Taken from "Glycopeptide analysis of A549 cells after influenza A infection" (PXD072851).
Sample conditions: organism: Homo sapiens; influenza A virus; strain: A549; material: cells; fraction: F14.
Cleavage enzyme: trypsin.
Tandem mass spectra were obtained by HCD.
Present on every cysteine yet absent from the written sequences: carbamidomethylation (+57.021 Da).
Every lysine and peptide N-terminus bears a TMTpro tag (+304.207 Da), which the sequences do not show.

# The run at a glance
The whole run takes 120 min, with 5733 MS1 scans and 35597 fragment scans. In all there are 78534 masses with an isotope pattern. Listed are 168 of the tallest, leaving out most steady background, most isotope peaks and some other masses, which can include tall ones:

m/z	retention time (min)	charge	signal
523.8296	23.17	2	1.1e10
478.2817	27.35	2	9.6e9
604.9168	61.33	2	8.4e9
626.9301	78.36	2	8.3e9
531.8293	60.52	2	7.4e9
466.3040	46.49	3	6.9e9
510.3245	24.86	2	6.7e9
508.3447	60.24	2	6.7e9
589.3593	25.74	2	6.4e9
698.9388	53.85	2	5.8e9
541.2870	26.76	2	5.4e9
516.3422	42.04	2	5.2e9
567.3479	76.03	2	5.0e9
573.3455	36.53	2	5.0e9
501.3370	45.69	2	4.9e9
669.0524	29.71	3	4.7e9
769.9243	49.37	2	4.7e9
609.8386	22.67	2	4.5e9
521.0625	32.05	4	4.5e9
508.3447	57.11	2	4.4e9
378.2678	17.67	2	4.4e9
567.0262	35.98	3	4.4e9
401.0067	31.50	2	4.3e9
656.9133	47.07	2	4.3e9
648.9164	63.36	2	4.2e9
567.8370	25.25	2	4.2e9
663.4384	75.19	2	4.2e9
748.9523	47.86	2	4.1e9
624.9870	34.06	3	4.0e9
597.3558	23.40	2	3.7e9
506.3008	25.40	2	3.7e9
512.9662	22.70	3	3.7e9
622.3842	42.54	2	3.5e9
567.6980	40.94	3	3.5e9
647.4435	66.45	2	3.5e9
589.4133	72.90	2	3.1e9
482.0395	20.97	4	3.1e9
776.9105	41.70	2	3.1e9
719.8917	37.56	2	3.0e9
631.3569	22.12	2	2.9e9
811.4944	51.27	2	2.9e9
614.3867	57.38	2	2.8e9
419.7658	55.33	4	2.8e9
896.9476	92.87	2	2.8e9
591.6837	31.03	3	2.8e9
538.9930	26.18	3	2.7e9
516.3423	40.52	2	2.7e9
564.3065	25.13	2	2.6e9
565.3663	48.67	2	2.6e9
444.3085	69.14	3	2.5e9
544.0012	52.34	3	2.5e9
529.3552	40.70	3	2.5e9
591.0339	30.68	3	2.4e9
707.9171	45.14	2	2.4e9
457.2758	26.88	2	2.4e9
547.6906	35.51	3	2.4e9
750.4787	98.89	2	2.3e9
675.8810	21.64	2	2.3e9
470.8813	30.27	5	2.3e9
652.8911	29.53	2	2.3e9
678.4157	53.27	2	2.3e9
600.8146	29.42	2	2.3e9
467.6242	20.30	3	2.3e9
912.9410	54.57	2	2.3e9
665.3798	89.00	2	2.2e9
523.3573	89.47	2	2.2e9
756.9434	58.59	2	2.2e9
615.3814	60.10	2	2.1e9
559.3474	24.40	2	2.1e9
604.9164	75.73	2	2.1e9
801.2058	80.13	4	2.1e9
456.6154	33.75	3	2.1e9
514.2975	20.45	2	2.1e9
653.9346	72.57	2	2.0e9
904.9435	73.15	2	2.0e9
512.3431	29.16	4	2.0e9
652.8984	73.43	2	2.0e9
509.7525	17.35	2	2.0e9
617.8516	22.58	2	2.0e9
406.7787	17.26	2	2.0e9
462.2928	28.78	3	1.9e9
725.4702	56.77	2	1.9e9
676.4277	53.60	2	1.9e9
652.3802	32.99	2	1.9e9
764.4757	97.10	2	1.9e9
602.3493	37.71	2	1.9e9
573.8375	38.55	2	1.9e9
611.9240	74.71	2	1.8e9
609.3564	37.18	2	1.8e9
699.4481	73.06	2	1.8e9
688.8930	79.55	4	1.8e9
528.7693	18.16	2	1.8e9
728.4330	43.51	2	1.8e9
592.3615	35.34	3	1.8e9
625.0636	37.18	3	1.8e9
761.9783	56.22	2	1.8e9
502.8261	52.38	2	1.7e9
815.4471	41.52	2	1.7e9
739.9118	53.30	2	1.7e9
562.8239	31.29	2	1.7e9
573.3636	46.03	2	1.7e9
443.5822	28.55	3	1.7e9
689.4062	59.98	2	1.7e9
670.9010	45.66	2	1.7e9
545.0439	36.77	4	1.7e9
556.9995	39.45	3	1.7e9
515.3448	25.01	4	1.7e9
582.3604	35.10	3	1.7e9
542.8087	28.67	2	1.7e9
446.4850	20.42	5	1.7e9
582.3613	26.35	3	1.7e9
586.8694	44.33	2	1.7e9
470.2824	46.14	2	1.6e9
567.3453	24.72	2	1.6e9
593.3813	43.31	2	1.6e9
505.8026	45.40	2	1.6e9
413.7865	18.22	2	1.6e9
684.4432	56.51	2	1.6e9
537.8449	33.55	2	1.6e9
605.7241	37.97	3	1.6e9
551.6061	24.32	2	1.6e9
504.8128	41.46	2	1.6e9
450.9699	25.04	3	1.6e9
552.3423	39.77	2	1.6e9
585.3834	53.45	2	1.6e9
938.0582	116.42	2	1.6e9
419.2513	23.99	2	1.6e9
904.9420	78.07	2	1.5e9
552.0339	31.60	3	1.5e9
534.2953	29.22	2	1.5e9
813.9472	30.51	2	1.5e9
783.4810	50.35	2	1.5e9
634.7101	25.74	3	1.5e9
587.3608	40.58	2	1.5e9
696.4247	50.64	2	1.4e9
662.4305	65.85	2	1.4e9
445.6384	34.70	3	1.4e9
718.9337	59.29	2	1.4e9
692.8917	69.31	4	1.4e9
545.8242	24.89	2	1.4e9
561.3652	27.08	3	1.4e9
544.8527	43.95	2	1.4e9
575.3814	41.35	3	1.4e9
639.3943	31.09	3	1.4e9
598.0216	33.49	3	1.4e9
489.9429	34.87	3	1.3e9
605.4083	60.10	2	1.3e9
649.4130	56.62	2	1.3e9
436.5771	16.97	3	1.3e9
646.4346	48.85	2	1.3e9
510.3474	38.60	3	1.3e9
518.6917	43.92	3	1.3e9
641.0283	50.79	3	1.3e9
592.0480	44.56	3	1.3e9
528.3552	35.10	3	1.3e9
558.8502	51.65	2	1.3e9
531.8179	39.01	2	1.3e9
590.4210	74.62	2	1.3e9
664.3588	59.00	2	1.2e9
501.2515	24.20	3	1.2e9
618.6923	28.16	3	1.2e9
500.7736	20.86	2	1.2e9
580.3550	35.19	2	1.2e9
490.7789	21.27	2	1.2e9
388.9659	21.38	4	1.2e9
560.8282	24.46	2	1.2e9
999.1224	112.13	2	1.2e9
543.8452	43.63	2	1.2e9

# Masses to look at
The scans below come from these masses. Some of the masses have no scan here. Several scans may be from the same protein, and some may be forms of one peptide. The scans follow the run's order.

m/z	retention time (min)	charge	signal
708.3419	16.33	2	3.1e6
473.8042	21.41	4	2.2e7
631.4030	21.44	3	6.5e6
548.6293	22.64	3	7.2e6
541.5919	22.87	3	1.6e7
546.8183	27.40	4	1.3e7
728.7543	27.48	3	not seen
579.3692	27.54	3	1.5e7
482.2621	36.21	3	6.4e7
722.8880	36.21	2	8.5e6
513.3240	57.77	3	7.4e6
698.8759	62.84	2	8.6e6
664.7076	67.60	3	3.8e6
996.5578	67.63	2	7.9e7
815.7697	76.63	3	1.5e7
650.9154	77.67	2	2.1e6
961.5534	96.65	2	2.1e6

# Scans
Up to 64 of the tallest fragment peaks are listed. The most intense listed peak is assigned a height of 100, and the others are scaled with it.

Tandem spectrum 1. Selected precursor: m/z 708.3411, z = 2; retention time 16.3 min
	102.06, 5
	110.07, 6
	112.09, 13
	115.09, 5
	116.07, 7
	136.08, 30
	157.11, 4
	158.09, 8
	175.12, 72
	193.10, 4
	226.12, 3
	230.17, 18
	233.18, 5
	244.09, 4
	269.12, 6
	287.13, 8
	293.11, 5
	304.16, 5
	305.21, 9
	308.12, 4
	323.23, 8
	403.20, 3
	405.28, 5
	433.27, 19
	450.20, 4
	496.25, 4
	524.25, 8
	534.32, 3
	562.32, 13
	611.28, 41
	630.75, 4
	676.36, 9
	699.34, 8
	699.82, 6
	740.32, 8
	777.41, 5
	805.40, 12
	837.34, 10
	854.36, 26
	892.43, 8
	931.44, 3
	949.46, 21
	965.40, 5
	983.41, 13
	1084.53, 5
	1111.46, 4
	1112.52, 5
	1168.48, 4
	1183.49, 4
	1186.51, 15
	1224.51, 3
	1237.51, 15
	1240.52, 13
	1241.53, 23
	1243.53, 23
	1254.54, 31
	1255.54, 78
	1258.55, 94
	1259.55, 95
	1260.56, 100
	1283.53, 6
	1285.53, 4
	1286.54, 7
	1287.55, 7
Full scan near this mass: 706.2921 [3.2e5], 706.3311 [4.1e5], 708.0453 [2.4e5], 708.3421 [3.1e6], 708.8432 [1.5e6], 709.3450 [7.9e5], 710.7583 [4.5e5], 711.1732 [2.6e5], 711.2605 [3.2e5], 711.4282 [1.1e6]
Candidate peptides: {"QENESGYER": "99%"}
Assignments: 102.06 [E immonium]; 112.09 [R-NH3 immonium]; 136.08 [Y immonium]; 157.11 [y1-H2O]; 158.09 [y1-NH3]; 175.12 [y1]; 287.13 [y2-NH3]; 304.16 [y2]; 305.21 [tag ion]; 308.12 [int SGY]; 405.28 [a1]; 433.27 [b1]; 450.20 [y3-NH3]; 524.25 [y4]; 534.32 [a2]; 562.32 [b2]; 611.28 [y5]; 676.36 [b3]; 699.34 [parent-H2O 2+]; 699.82 [parent-NH3 2+]; 740.32 [y6]; 777.41 [a4]; 805.40 [b4]; 837.34 [y7-NH3]; 854.36 [y7]; 892.43 [b5]; 931.44 [b6-H2O]; 949.46 [b6]; 965.40 [y8-H2O]; 983.41 [y8]; 1084.53 [a7]; 1112.52 [b7]

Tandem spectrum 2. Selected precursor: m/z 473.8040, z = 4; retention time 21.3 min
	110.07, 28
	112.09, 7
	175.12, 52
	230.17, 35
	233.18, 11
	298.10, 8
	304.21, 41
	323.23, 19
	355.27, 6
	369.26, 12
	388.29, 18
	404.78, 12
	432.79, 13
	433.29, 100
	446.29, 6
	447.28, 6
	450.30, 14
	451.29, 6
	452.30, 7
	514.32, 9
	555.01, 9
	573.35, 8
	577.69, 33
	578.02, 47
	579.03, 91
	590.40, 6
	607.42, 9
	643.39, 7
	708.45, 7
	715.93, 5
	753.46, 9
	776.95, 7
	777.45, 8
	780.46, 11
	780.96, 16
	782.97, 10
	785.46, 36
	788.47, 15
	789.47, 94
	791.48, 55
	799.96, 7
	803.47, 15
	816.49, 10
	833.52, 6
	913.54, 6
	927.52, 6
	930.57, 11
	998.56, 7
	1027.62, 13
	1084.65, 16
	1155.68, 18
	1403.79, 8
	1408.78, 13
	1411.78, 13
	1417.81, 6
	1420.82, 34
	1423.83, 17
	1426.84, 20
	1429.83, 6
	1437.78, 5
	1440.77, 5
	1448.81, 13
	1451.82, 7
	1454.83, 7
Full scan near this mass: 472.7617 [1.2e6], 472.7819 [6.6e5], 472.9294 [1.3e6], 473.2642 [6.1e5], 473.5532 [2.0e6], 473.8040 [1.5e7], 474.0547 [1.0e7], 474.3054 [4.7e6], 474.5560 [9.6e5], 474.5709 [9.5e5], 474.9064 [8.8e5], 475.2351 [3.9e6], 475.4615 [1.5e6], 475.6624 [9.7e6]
Candidate peptides: {"KAGPPPEKR": "99%"}
Assignments: 112.09 [R-NH3 immonium]; 175.12 [y1]; 304.21 [y2 2+]; 369.26 [b1 2+]; 404.78 [b2 2+]; 433.29 [b3 2+]; 514.32 [y6 2+]; 590.40 [y2-NH3]; 607.42 [y2]; 643.39 [b7 2+]; 816.49 [y4-NH3]; 833.52 [y4]; 913.54 [y5-NH3]; 930.57 [y5]; 1027.62 [y6]; 1084.65 [y7]; 1155.68 [y8]

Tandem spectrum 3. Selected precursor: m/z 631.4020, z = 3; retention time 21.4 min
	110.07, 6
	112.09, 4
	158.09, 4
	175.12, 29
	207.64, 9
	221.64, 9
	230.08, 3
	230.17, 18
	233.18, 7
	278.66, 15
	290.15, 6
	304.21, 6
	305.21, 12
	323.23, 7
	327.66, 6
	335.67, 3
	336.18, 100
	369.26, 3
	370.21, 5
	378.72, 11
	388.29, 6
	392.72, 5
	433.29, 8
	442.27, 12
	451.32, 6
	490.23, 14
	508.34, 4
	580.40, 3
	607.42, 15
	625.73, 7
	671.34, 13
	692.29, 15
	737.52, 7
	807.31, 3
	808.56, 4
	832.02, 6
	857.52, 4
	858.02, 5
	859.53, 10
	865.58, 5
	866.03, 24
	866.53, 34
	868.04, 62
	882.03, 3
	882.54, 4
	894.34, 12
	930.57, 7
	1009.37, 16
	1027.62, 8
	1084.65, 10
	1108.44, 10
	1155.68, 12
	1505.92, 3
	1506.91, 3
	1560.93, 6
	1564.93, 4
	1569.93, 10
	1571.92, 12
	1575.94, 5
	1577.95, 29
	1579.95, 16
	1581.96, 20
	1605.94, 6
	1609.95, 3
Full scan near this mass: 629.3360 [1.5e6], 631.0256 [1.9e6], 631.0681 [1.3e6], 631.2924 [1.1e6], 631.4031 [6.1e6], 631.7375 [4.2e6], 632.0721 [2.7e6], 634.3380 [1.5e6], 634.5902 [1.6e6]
The same neutral mass as scan 2, at another charge and at about the same time. Shared peaks include that scan's b3 2+, y1, y2, y2 2+, y5, y6, y7 and y8.
Candidate peptides: {"KAGPPPEKR": "99%"}
Assignments: 112.09 [R-NH3 immonium]; 158.09 [y1-NH3]; 175.12 [y1]; 304.21 [y2 2+]; 305.21 [tag ion]; 369.26 [b1 2+]; 433.29 [b3 2+]; 607.42 [y2]; 625.73 [parent-NH3 3+]; 737.52 [b1]; 808.56 [b2]; 865.58 [b3]; 930.57 [y5]; 1027.62 [y6]; 1084.65 [y7]; 1155.68 [y8]

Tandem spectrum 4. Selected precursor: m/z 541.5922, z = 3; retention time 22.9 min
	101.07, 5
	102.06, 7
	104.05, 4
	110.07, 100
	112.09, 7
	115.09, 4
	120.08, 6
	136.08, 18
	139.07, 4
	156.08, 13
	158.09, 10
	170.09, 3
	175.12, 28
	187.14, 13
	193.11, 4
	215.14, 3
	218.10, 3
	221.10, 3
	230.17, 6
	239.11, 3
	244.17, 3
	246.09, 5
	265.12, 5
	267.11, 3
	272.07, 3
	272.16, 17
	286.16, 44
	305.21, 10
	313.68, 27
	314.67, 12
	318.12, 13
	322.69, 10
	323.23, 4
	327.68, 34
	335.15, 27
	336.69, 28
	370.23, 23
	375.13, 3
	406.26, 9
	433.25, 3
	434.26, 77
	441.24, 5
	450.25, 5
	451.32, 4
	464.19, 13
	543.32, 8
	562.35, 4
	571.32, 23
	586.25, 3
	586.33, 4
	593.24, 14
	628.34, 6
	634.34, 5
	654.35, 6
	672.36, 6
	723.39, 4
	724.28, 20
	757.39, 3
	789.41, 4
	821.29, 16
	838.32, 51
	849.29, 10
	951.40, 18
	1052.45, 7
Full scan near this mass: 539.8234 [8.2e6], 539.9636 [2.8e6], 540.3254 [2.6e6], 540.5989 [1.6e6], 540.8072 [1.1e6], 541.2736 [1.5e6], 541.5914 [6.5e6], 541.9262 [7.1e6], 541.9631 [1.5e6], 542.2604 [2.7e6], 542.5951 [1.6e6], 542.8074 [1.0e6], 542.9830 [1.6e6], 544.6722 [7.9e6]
Candidate peptides: {"EHTINMEECR": "99%"}
Assignments: 102.06 [E immonium]; 104.05 [M immonium]; 110.07 [H immonium]; 112.09 [R-NH3 immonium]; 158.09 [y1-NH3]; 175.12 [y1]; 187.14 [int TI-CO]; 215.14 [int TI]; 218.10 [int NM-CO]; 221.10 [int HT-H2O]; 239.11 [int HT]; 246.09 [int NM]; 286.16 [b2 2+]; 305.21 [tag ion]; 318.12 [y2-NH3]; 327.68 [b3-H2O 2+]; 335.15 [y2]; 336.69 [b3 2+]; 375.13 [int NME]; 406.26 [a1]; 434.26 [b1]; 441.24 [b5-H2O 2+]; 450.25 [b5 2+]; 464.19 [y3]; 543.32 [a2]; 571.32 [b2]; 586.25 [y9-H2O 2+]; 593.24 [y4]; 654.35 [b3-H2O]; 672.36 [b3]; 724.28 [y5]; 821.29 [y6-NH3]; 838.32 [y6]; 951.40 [y7]; 1052.45 [y8]

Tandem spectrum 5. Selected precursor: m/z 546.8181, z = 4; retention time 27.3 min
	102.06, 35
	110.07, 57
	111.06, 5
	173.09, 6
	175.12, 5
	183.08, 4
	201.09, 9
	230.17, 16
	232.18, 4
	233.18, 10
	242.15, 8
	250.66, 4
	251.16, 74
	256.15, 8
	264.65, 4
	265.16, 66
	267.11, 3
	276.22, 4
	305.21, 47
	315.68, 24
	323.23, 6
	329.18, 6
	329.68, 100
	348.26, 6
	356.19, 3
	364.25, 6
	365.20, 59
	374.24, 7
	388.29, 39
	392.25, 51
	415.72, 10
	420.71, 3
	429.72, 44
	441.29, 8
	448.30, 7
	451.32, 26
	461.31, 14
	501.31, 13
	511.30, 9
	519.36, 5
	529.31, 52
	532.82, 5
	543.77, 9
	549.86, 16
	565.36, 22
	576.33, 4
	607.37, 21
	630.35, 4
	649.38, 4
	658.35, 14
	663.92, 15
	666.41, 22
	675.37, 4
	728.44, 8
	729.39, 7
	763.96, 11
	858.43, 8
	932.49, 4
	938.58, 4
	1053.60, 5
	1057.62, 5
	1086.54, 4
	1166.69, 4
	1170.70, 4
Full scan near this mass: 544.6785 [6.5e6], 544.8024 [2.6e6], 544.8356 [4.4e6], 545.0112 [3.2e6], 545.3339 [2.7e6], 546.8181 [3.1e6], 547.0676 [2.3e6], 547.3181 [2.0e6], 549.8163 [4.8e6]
Candidate peptides: {"SHEAELDKTNK": "99%"}
Assignments: 102.06 [E immonium]; 110.07 [H immonium]; 173.09 [int EA-CO]; 183.08 [int EA-H2O]; 201.09 [int EA]; 256.15 [b2-H2O 2+]; 265.16 [b2 2+]; 267.11 [int HE]; 305.21 [tag ion]; 329.68 [b3 2+]; 356.19 [b4-H2O 2+]; 364.25 [a1]; 365.20 [b4 2+]; 392.25 [b1]; 420.71 [b5-H2O 2+]; 429.72 [b5 2+]; 451.32 [y1]; 501.31 [a2]; 511.30 [b2-H2O]; 529.31 [b2]; 543.77 [b7 2+]; 549.86 [y4 2+]; 565.36 [y2]; 607.37 [y5 2+]; 630.35 [a3]; 649.38 [y3-NH3]; 658.35 [b3]; 663.92 [y6 2+]; 666.41 [y3]; 728.44 [y7 2+]; 729.39 [b4]; 763.96 [y8 2+]; 858.43 [b5]; 1086.54 [b7]

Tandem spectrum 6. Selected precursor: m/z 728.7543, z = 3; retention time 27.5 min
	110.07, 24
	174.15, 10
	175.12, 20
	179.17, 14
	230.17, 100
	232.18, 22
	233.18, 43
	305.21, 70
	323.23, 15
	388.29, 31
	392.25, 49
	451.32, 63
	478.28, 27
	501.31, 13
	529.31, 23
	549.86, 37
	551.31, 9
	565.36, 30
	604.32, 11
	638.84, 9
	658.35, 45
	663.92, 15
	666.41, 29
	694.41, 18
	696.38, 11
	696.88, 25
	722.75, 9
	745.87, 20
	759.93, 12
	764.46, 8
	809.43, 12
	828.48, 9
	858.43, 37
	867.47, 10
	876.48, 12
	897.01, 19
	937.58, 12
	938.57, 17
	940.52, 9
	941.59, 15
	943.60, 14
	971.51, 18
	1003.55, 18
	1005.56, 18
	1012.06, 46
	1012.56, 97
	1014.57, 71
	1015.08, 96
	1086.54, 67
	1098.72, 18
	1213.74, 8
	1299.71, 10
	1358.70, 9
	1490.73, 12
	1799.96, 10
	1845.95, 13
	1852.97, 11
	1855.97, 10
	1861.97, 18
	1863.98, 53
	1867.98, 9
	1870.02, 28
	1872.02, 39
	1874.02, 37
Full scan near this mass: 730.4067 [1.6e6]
The same neutral mass as scan 5, in a different charge state and at about the same time. Recurring here: scan 5's b3, b5, b7, y1, y2, y3, y4 2+ and y6 2+.
Candidate peptides: {"SHEAELDKTNK": "99%"}
Assignments: 110.07 [H immonium]; 305.21 [tag ion]; 392.25 [b1]; 451.32 [y1]; 501.31 [a2]; 529.31 [b2]; 549.86 [y4 2+]; 565.36 [y2]; 658.35 [b3]; 663.92 [y6 2+]; 666.41 [y3]; 722.75 [parent-H2O 3+]; 759.93 [b8 2+]; 828.48 [y9 2+]; 858.43 [b5]; 867.47 [b10 2+]; 897.01 [y10 2+]; 971.51 [b6]; 1086.54 [b7]; 1098.72 [y4]; 1213.74 [y5]

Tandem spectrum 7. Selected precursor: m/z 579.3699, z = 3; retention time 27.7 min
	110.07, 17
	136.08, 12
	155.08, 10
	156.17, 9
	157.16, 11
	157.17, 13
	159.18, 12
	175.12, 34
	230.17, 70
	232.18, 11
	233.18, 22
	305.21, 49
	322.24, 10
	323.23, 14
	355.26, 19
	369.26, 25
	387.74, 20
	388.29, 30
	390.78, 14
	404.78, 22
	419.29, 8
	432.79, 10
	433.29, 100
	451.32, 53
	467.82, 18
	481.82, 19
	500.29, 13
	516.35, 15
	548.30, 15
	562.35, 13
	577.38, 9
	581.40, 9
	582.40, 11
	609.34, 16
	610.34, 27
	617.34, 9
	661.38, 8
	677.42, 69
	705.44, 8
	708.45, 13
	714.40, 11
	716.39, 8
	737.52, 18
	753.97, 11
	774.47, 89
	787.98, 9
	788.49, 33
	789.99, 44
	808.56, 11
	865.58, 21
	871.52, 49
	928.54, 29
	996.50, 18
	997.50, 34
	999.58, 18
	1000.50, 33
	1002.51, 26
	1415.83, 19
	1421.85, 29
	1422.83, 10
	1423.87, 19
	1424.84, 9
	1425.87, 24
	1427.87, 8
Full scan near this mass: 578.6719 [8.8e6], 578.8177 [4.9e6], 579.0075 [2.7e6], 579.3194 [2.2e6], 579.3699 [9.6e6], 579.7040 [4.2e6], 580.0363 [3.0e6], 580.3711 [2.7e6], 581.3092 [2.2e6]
Against scan 3, the neutral mass is about 156.10 Da lighter. Recurring here: scan 3's b1, b1 2+, b2, b3 and b3 2+. Shifted by that mass: scan 3's y2 to 451.32 (y1 here), y5 to 774.47 (y4 here), y6 to 871.52 (y5 here), y7 to 928.54 (y6 here), y8 to 999.58 (y7 here).
Candidate peptides: {"KAGPPPEK": "99%"}
Assignments: 305.21 [tag ion]; 369.26 [b1 2+]; 387.74 [y4 2+]; 404.78 [b2 2+]; 433.29 [b3 2+]; 451.32 [y1]; 481.82 [b4 2+]; 500.29 [y7 2+]; 562.35 [y2-H2O]; 677.42 [y3]; 737.52 [b1]; 774.47 [y4]; 808.56 [b2]; 865.58 [b3]; 871.52 [y5]; 928.54 [y6]; 999.58 [y7]

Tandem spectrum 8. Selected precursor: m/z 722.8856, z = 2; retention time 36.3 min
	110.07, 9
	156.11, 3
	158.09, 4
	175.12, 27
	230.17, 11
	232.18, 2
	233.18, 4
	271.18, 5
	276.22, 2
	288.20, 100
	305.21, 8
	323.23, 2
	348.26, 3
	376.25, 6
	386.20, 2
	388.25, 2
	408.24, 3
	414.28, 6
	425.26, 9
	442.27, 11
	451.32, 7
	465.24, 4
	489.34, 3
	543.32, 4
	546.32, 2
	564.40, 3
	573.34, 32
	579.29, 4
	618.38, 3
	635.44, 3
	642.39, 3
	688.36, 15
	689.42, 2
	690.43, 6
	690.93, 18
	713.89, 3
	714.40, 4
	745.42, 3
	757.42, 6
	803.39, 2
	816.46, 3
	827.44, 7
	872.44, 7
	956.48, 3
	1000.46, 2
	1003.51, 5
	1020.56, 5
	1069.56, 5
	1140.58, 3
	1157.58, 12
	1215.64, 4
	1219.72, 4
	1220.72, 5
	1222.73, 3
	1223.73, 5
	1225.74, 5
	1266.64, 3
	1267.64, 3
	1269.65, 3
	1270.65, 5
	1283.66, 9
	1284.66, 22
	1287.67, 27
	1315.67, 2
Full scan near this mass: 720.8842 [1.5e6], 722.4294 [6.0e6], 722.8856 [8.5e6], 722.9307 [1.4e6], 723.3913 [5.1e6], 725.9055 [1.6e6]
Candidate peptides: {"HTVDDGLDIR": "90%"}
Assignments: 110.07 [H immonium]; 158.09 [y1-NH3]; 175.12 [y1]; 271.18 [y2-NH3]; 288.20 [y2]; 305.21 [tag ion]; 386.20 [y3-NH3]; 414.28 [a1]; 442.27 [b1]; 465.24 [b6 2+]; 543.32 [b2]; 573.34 [y5]; 579.29 [b8 2+]; 642.39 [b3]; 688.36 [y6]; 713.89 [parent-H2O 2+]; 714.40 [parent-H2O 2+ iso1]; 757.42 [b4]; 803.39 [y7]; 872.44 [b5]; 1003.51 [y9]; 1157.58 [b8]; 1270.65 [b9]
Apparently also in the isolation window: ALEATTEHIR, charge 2, m/z 722.91; its peaks: 425.26 [y3]; 489.34 [b2]; 618.38 [b3]; 689.42 [b4]; 827.44 [y7]; 956.48 [y8]; 1020.56 [b7]; 1069.56 [y9]

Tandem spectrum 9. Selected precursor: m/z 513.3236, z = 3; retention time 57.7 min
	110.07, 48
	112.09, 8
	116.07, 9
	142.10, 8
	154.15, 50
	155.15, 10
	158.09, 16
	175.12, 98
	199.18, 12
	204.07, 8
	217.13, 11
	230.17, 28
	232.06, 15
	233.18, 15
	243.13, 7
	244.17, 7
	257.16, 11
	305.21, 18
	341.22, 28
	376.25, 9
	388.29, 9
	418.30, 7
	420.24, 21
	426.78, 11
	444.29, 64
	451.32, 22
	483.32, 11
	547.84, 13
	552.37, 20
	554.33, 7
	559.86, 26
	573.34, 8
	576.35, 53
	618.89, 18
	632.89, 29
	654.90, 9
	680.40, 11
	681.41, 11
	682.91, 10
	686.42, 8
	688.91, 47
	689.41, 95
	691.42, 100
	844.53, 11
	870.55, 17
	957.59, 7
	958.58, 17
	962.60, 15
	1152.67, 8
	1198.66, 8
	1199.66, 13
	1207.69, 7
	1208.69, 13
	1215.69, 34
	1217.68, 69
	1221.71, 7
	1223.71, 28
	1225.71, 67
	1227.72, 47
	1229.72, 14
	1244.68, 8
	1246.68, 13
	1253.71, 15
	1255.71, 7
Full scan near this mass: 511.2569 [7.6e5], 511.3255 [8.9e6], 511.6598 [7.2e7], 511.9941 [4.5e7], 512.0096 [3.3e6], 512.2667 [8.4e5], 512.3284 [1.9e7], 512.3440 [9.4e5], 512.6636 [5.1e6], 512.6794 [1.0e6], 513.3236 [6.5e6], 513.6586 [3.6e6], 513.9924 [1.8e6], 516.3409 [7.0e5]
Candidate peptides: {"DKLEGLVR": "99%"}
Assignments: 112.09 [R-NH3 immonium]; 158.09 [y1-NH3]; 175.12 [y1]; 257.16 [y2-NH3]; 305.21 [tag ion]; 420.24 [b1]; 426.78 [b2 2+]; 444.29 [y4]; 483.32 [b3 2+]; 547.84 [b4 2+]; 559.86 [y7 2+]; 573.34 [y5]; 576.35 [b5 2+]; 632.89 [b6 2+]; 686.42 [y6]

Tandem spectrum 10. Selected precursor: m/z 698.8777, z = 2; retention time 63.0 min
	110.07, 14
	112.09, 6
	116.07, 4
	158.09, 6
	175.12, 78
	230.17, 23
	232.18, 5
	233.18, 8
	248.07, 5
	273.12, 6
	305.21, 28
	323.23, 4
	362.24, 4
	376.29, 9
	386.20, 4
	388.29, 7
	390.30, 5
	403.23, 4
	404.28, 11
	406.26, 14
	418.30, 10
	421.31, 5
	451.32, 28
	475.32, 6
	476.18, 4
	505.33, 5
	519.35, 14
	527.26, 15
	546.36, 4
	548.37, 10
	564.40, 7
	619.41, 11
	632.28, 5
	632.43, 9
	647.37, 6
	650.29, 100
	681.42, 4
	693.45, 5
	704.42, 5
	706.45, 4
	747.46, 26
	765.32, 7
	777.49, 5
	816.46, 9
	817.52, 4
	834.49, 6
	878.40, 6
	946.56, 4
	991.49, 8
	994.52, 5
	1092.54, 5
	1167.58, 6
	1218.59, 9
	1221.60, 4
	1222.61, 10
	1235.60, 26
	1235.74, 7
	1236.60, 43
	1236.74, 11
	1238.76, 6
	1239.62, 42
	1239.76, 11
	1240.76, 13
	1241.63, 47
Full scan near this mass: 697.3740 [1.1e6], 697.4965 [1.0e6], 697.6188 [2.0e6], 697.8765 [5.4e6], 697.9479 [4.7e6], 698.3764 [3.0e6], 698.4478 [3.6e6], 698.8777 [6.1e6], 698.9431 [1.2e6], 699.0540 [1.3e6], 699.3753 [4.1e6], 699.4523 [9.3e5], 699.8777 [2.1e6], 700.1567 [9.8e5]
Candidate peptides: {"TLLDSCLDR": "99%"}
Assignments: 112.09 [R-NH3 immonium]; 158.09 [y1-NH3]; 175.12 [y1]; 273.12 [y2-NH3]; 305.21 [tag ion]; 386.20 [y3-NH3]; 403.23 [y3]; 406.26 [b1]; 476.18 [int LDSC]; 519.35 [b2]; 632.28 [y5-H2O]; 632.43 [b3]; 650.29 [y5]; 747.46 [b4]; 765.32 [y6]; 834.49 [b5]; 878.40 [y7]; 991.49 [y8]; 994.52 [b6]

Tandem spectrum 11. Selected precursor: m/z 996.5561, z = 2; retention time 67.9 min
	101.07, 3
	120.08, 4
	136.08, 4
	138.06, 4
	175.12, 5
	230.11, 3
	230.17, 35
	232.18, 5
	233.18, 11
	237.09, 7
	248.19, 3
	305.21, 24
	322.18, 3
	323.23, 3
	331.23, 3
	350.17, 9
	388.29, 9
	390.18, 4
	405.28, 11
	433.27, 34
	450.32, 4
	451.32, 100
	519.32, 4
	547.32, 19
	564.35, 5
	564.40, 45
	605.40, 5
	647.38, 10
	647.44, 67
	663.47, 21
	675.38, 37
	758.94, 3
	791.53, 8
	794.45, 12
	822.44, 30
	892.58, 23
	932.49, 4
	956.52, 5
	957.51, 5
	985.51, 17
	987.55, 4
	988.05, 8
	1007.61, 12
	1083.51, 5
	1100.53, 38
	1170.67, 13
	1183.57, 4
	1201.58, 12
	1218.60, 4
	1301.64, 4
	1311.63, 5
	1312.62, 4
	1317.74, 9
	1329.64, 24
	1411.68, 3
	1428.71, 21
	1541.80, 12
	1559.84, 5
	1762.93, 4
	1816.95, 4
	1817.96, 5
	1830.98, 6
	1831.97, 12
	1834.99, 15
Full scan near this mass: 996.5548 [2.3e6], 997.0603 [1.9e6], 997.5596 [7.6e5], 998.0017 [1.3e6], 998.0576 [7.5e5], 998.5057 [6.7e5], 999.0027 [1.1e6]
Candidate peptides: {"QNQFYDTQVIK": "99%"}
Assignments: 101.07 [Q immonium]; 120.08 [F immonium]; 136.08 [Y immonium]; 230.11 [int TQ]; 305.21 [tag ion]; 390.18 [int NQF]; 405.28 [a1]; 433.27 [b1]; 451.32 [y1]; 519.32 [a2]; 547.32 [b2]; 564.40 [y2]; 647.38 [a3]; 663.47 [y3]; 675.38 [b3]; 791.53 [y4]; 794.45 [a4]; 822.44 [b4]; 892.58 [y5]; 957.51 [a5]; 985.51 [b5]; 987.55 [parent-H2O 2+]; 988.05 [parent-NH3 2+]; 1007.61 [y6]; 1083.51 [b6-NH3]; 1100.53 [b6]; 1170.67 [y7]; 1183.57 [b7-H2O]; 1201.58 [b7]; 1301.64 [a8]; 1311.63 [b8-H2O]; 1312.62 [b8-NH3]; 1317.74 [y8]; 1329.64 [b8]; 1411.68 [b9-NH3]; 1428.71 [b9]; 1541.80 [b10]; 1559.84 [y10]

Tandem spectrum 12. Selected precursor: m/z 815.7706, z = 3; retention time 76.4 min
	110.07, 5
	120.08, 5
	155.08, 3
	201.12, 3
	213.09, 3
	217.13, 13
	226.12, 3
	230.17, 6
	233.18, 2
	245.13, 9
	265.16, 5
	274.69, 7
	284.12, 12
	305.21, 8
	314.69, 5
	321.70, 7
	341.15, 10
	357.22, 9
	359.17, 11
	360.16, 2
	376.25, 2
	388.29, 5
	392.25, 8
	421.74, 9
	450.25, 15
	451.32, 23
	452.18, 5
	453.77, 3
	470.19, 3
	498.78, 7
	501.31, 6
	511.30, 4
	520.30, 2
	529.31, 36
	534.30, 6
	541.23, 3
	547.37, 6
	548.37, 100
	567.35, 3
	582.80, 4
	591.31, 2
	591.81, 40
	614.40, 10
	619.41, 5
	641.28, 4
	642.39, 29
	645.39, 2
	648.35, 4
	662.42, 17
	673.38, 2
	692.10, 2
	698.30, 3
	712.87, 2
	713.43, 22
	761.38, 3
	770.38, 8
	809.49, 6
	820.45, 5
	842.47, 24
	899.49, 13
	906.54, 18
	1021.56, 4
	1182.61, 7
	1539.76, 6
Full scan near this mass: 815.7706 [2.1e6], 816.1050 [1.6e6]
Candidate peptides: {"SHIAEGPADLEDPFNPK": "99%"}
Assignments: 110.07 [H immonium]; 120.08 [F immonium]; 155.08 [int GP]; 213.09 [int DP]; 217.13 [int PF-CO]; 226.12 [int GPA]; 245.13 [int PF]; 265.16 [b2 2+]; 274.69 [y2 2+]; 284.12 [int EGP]; 305.21 [tag ion]; 321.70 [b3 2+]; 341.15 [int GPAD]; 357.22 [b4 2+]; 359.17 [int PFN]; 360.16 [int DPF]; 392.25 [b1]; 421.74 [b5 2+]; 450.25 [b6 2+]; 451.32 [y1]; 453.77 [y5 2+]; 498.78 [b7 2+]; 501.31 [a2]; 511.30 [b2-H2O]; 529.31 [b2]; 534.30 [b8 2+]; 548.37 [y2]; 582.80 [b9-H2O 2+]; 591.81 [b9 2+]; 614.40 [a3]; 641.28 [int PADLED]; 642.39 [b3]; 645.39 [y3-NH3]; 648.35 [b10 2+]; 662.42 [y3]; 712.87 [b11 2+]; 713.43 [b4]; 761.38 [b12-H2O 2+]; 770.38 [b12 2+]; 809.49 [y4]; 842.47 [b5]; 899.49 [b6]; 906.54 [y5]; 1021.56 [y6]; 1182.61 [b9]; 1539.76 [b12]

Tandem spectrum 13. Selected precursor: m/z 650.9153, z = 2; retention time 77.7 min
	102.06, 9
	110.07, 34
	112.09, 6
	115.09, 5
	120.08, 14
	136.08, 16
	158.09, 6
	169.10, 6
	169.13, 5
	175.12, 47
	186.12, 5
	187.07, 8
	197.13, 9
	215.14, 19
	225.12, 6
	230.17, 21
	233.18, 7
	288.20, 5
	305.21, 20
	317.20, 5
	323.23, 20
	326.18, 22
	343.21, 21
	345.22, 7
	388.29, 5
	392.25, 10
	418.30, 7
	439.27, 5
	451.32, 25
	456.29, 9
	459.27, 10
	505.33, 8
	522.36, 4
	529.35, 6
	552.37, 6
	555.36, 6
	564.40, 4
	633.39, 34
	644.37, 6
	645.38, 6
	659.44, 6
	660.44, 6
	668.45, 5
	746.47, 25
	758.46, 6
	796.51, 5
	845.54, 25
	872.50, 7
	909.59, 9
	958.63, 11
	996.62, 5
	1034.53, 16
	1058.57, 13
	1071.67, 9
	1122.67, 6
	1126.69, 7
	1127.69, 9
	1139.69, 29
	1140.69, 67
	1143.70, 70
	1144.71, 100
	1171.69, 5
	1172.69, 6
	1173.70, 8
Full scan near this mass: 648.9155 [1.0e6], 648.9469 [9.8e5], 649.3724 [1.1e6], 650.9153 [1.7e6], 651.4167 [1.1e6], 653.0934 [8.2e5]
Candidate peptides: {"SLQIVLPAR": "99%"}
Assignments: 112.09 [R-NH3 immonium]; 158.09 [y1-NH3]; 175.12 [y1]; 305.21 [tag ion]; 326.18 [y3-NH3]; 343.21 [y3]; 392.25 [b1]; 439.27 [y4-NH3]; 456.29 [y4]; 505.33 [b2]; 555.36 [y5]; 633.39 [b3]; 668.45 [y6]; 746.47 [b4]; 796.51 [y7]; 845.54 [b5]; 909.59 [y8]; 958.63 [b6]

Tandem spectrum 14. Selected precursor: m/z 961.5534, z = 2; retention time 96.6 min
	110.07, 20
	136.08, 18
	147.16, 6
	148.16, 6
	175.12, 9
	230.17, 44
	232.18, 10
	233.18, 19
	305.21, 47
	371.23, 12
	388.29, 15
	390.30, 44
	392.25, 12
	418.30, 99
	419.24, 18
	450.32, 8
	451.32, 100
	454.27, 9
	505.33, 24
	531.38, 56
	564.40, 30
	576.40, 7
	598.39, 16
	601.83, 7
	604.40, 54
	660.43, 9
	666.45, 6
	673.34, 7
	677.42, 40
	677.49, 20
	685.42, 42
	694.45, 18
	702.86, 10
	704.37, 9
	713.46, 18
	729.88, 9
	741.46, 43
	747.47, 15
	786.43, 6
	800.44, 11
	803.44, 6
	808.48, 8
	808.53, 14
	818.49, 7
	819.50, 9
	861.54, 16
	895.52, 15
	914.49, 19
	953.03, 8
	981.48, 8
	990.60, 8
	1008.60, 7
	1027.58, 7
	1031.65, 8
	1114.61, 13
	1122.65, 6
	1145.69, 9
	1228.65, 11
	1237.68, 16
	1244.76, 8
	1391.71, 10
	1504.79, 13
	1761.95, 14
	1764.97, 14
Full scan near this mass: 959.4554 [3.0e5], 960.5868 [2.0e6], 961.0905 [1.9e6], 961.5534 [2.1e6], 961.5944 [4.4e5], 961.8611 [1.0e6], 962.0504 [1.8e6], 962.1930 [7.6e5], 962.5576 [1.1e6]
Candidate peptides: {"ILYNSLNDSFK": "99%"}
Assignments: 136.08 [Y immonium]; 305.21 [tag ion]; 390.30 [a1]; 418.30 [b1]; 451.32 [y1]; 531.38 [b2]; 598.39 [y2]; 666.45 [a3]; 685.42 [y3]; 694.45 [b3]; 800.44 [y4]; 808.48 [b4]; 895.52 [b5]; 914.49 [y5]; 953.03 [parent-NH3 2+]; 990.60 [b6-H2O]; 1008.60 [b6]; 1027.58 [y6]; 1114.61 [y7]; 1122.65 [b7]; 1228.65 [y8]; 1237.68 [b8]; 1391.71 [y9]; 1504.79 [y10]

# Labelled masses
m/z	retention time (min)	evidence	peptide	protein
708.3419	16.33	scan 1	QENESGYER	HNRNPUL1
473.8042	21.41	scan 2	KAGPPPEKR	HNRNPUL1
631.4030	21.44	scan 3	KAGPPPEKR	HNRNPUL1
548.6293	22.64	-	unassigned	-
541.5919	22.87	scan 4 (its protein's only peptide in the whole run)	EHTINMEECR	IFI35 (rests on one peptide)
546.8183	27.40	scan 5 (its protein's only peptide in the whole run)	SHEAELDKTNK	ARHGAP26 (rests on one peptide)
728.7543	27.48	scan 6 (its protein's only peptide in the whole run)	SHEAELDKTNK	ARHGAP26 (rests on one peptide)
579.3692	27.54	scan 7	KAGPPPEK	HNRNPUL1
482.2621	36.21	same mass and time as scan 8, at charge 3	HTVDDGLDIR	CAND1
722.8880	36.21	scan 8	HTVDDGLDIR	CAND1
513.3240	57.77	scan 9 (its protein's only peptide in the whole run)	DKLEGLVR	DGLUCY (rests on one peptide)
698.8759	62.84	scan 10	TLLDSCLDR	CAND1
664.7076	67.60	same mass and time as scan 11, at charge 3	QNQFYDTQVIK	HNRNPUL1
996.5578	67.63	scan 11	QNQFYDTQVIK	HNRNPUL1
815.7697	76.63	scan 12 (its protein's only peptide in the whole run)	SHIAEGPADLEDPFNPK	DDX28 (rests on one peptide)
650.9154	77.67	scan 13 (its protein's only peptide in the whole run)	SLQIVLPAR	DENND3 (rests on one peptide)
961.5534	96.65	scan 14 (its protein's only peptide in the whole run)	ILYNSLNDSFK	SRBD1 (rests on one peptide)

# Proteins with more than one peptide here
- Scans 1, 2, 3, 7 and 11: 4 peptides of Heterogeneous nuclear ribonucleoprotein U-like protein 1 (HNRNPUL1, Q9BUJ2). These scans cover residues 107-126 and 600-608 of its 856 residues.
- Scans 8 and 10: 2 peptides of Cullin-associated NEDD8-dissociated protein 1 (CAND1, Q86VP6). These scans cover residues 1073-1082 and 1091-1099 of its 1230 residues.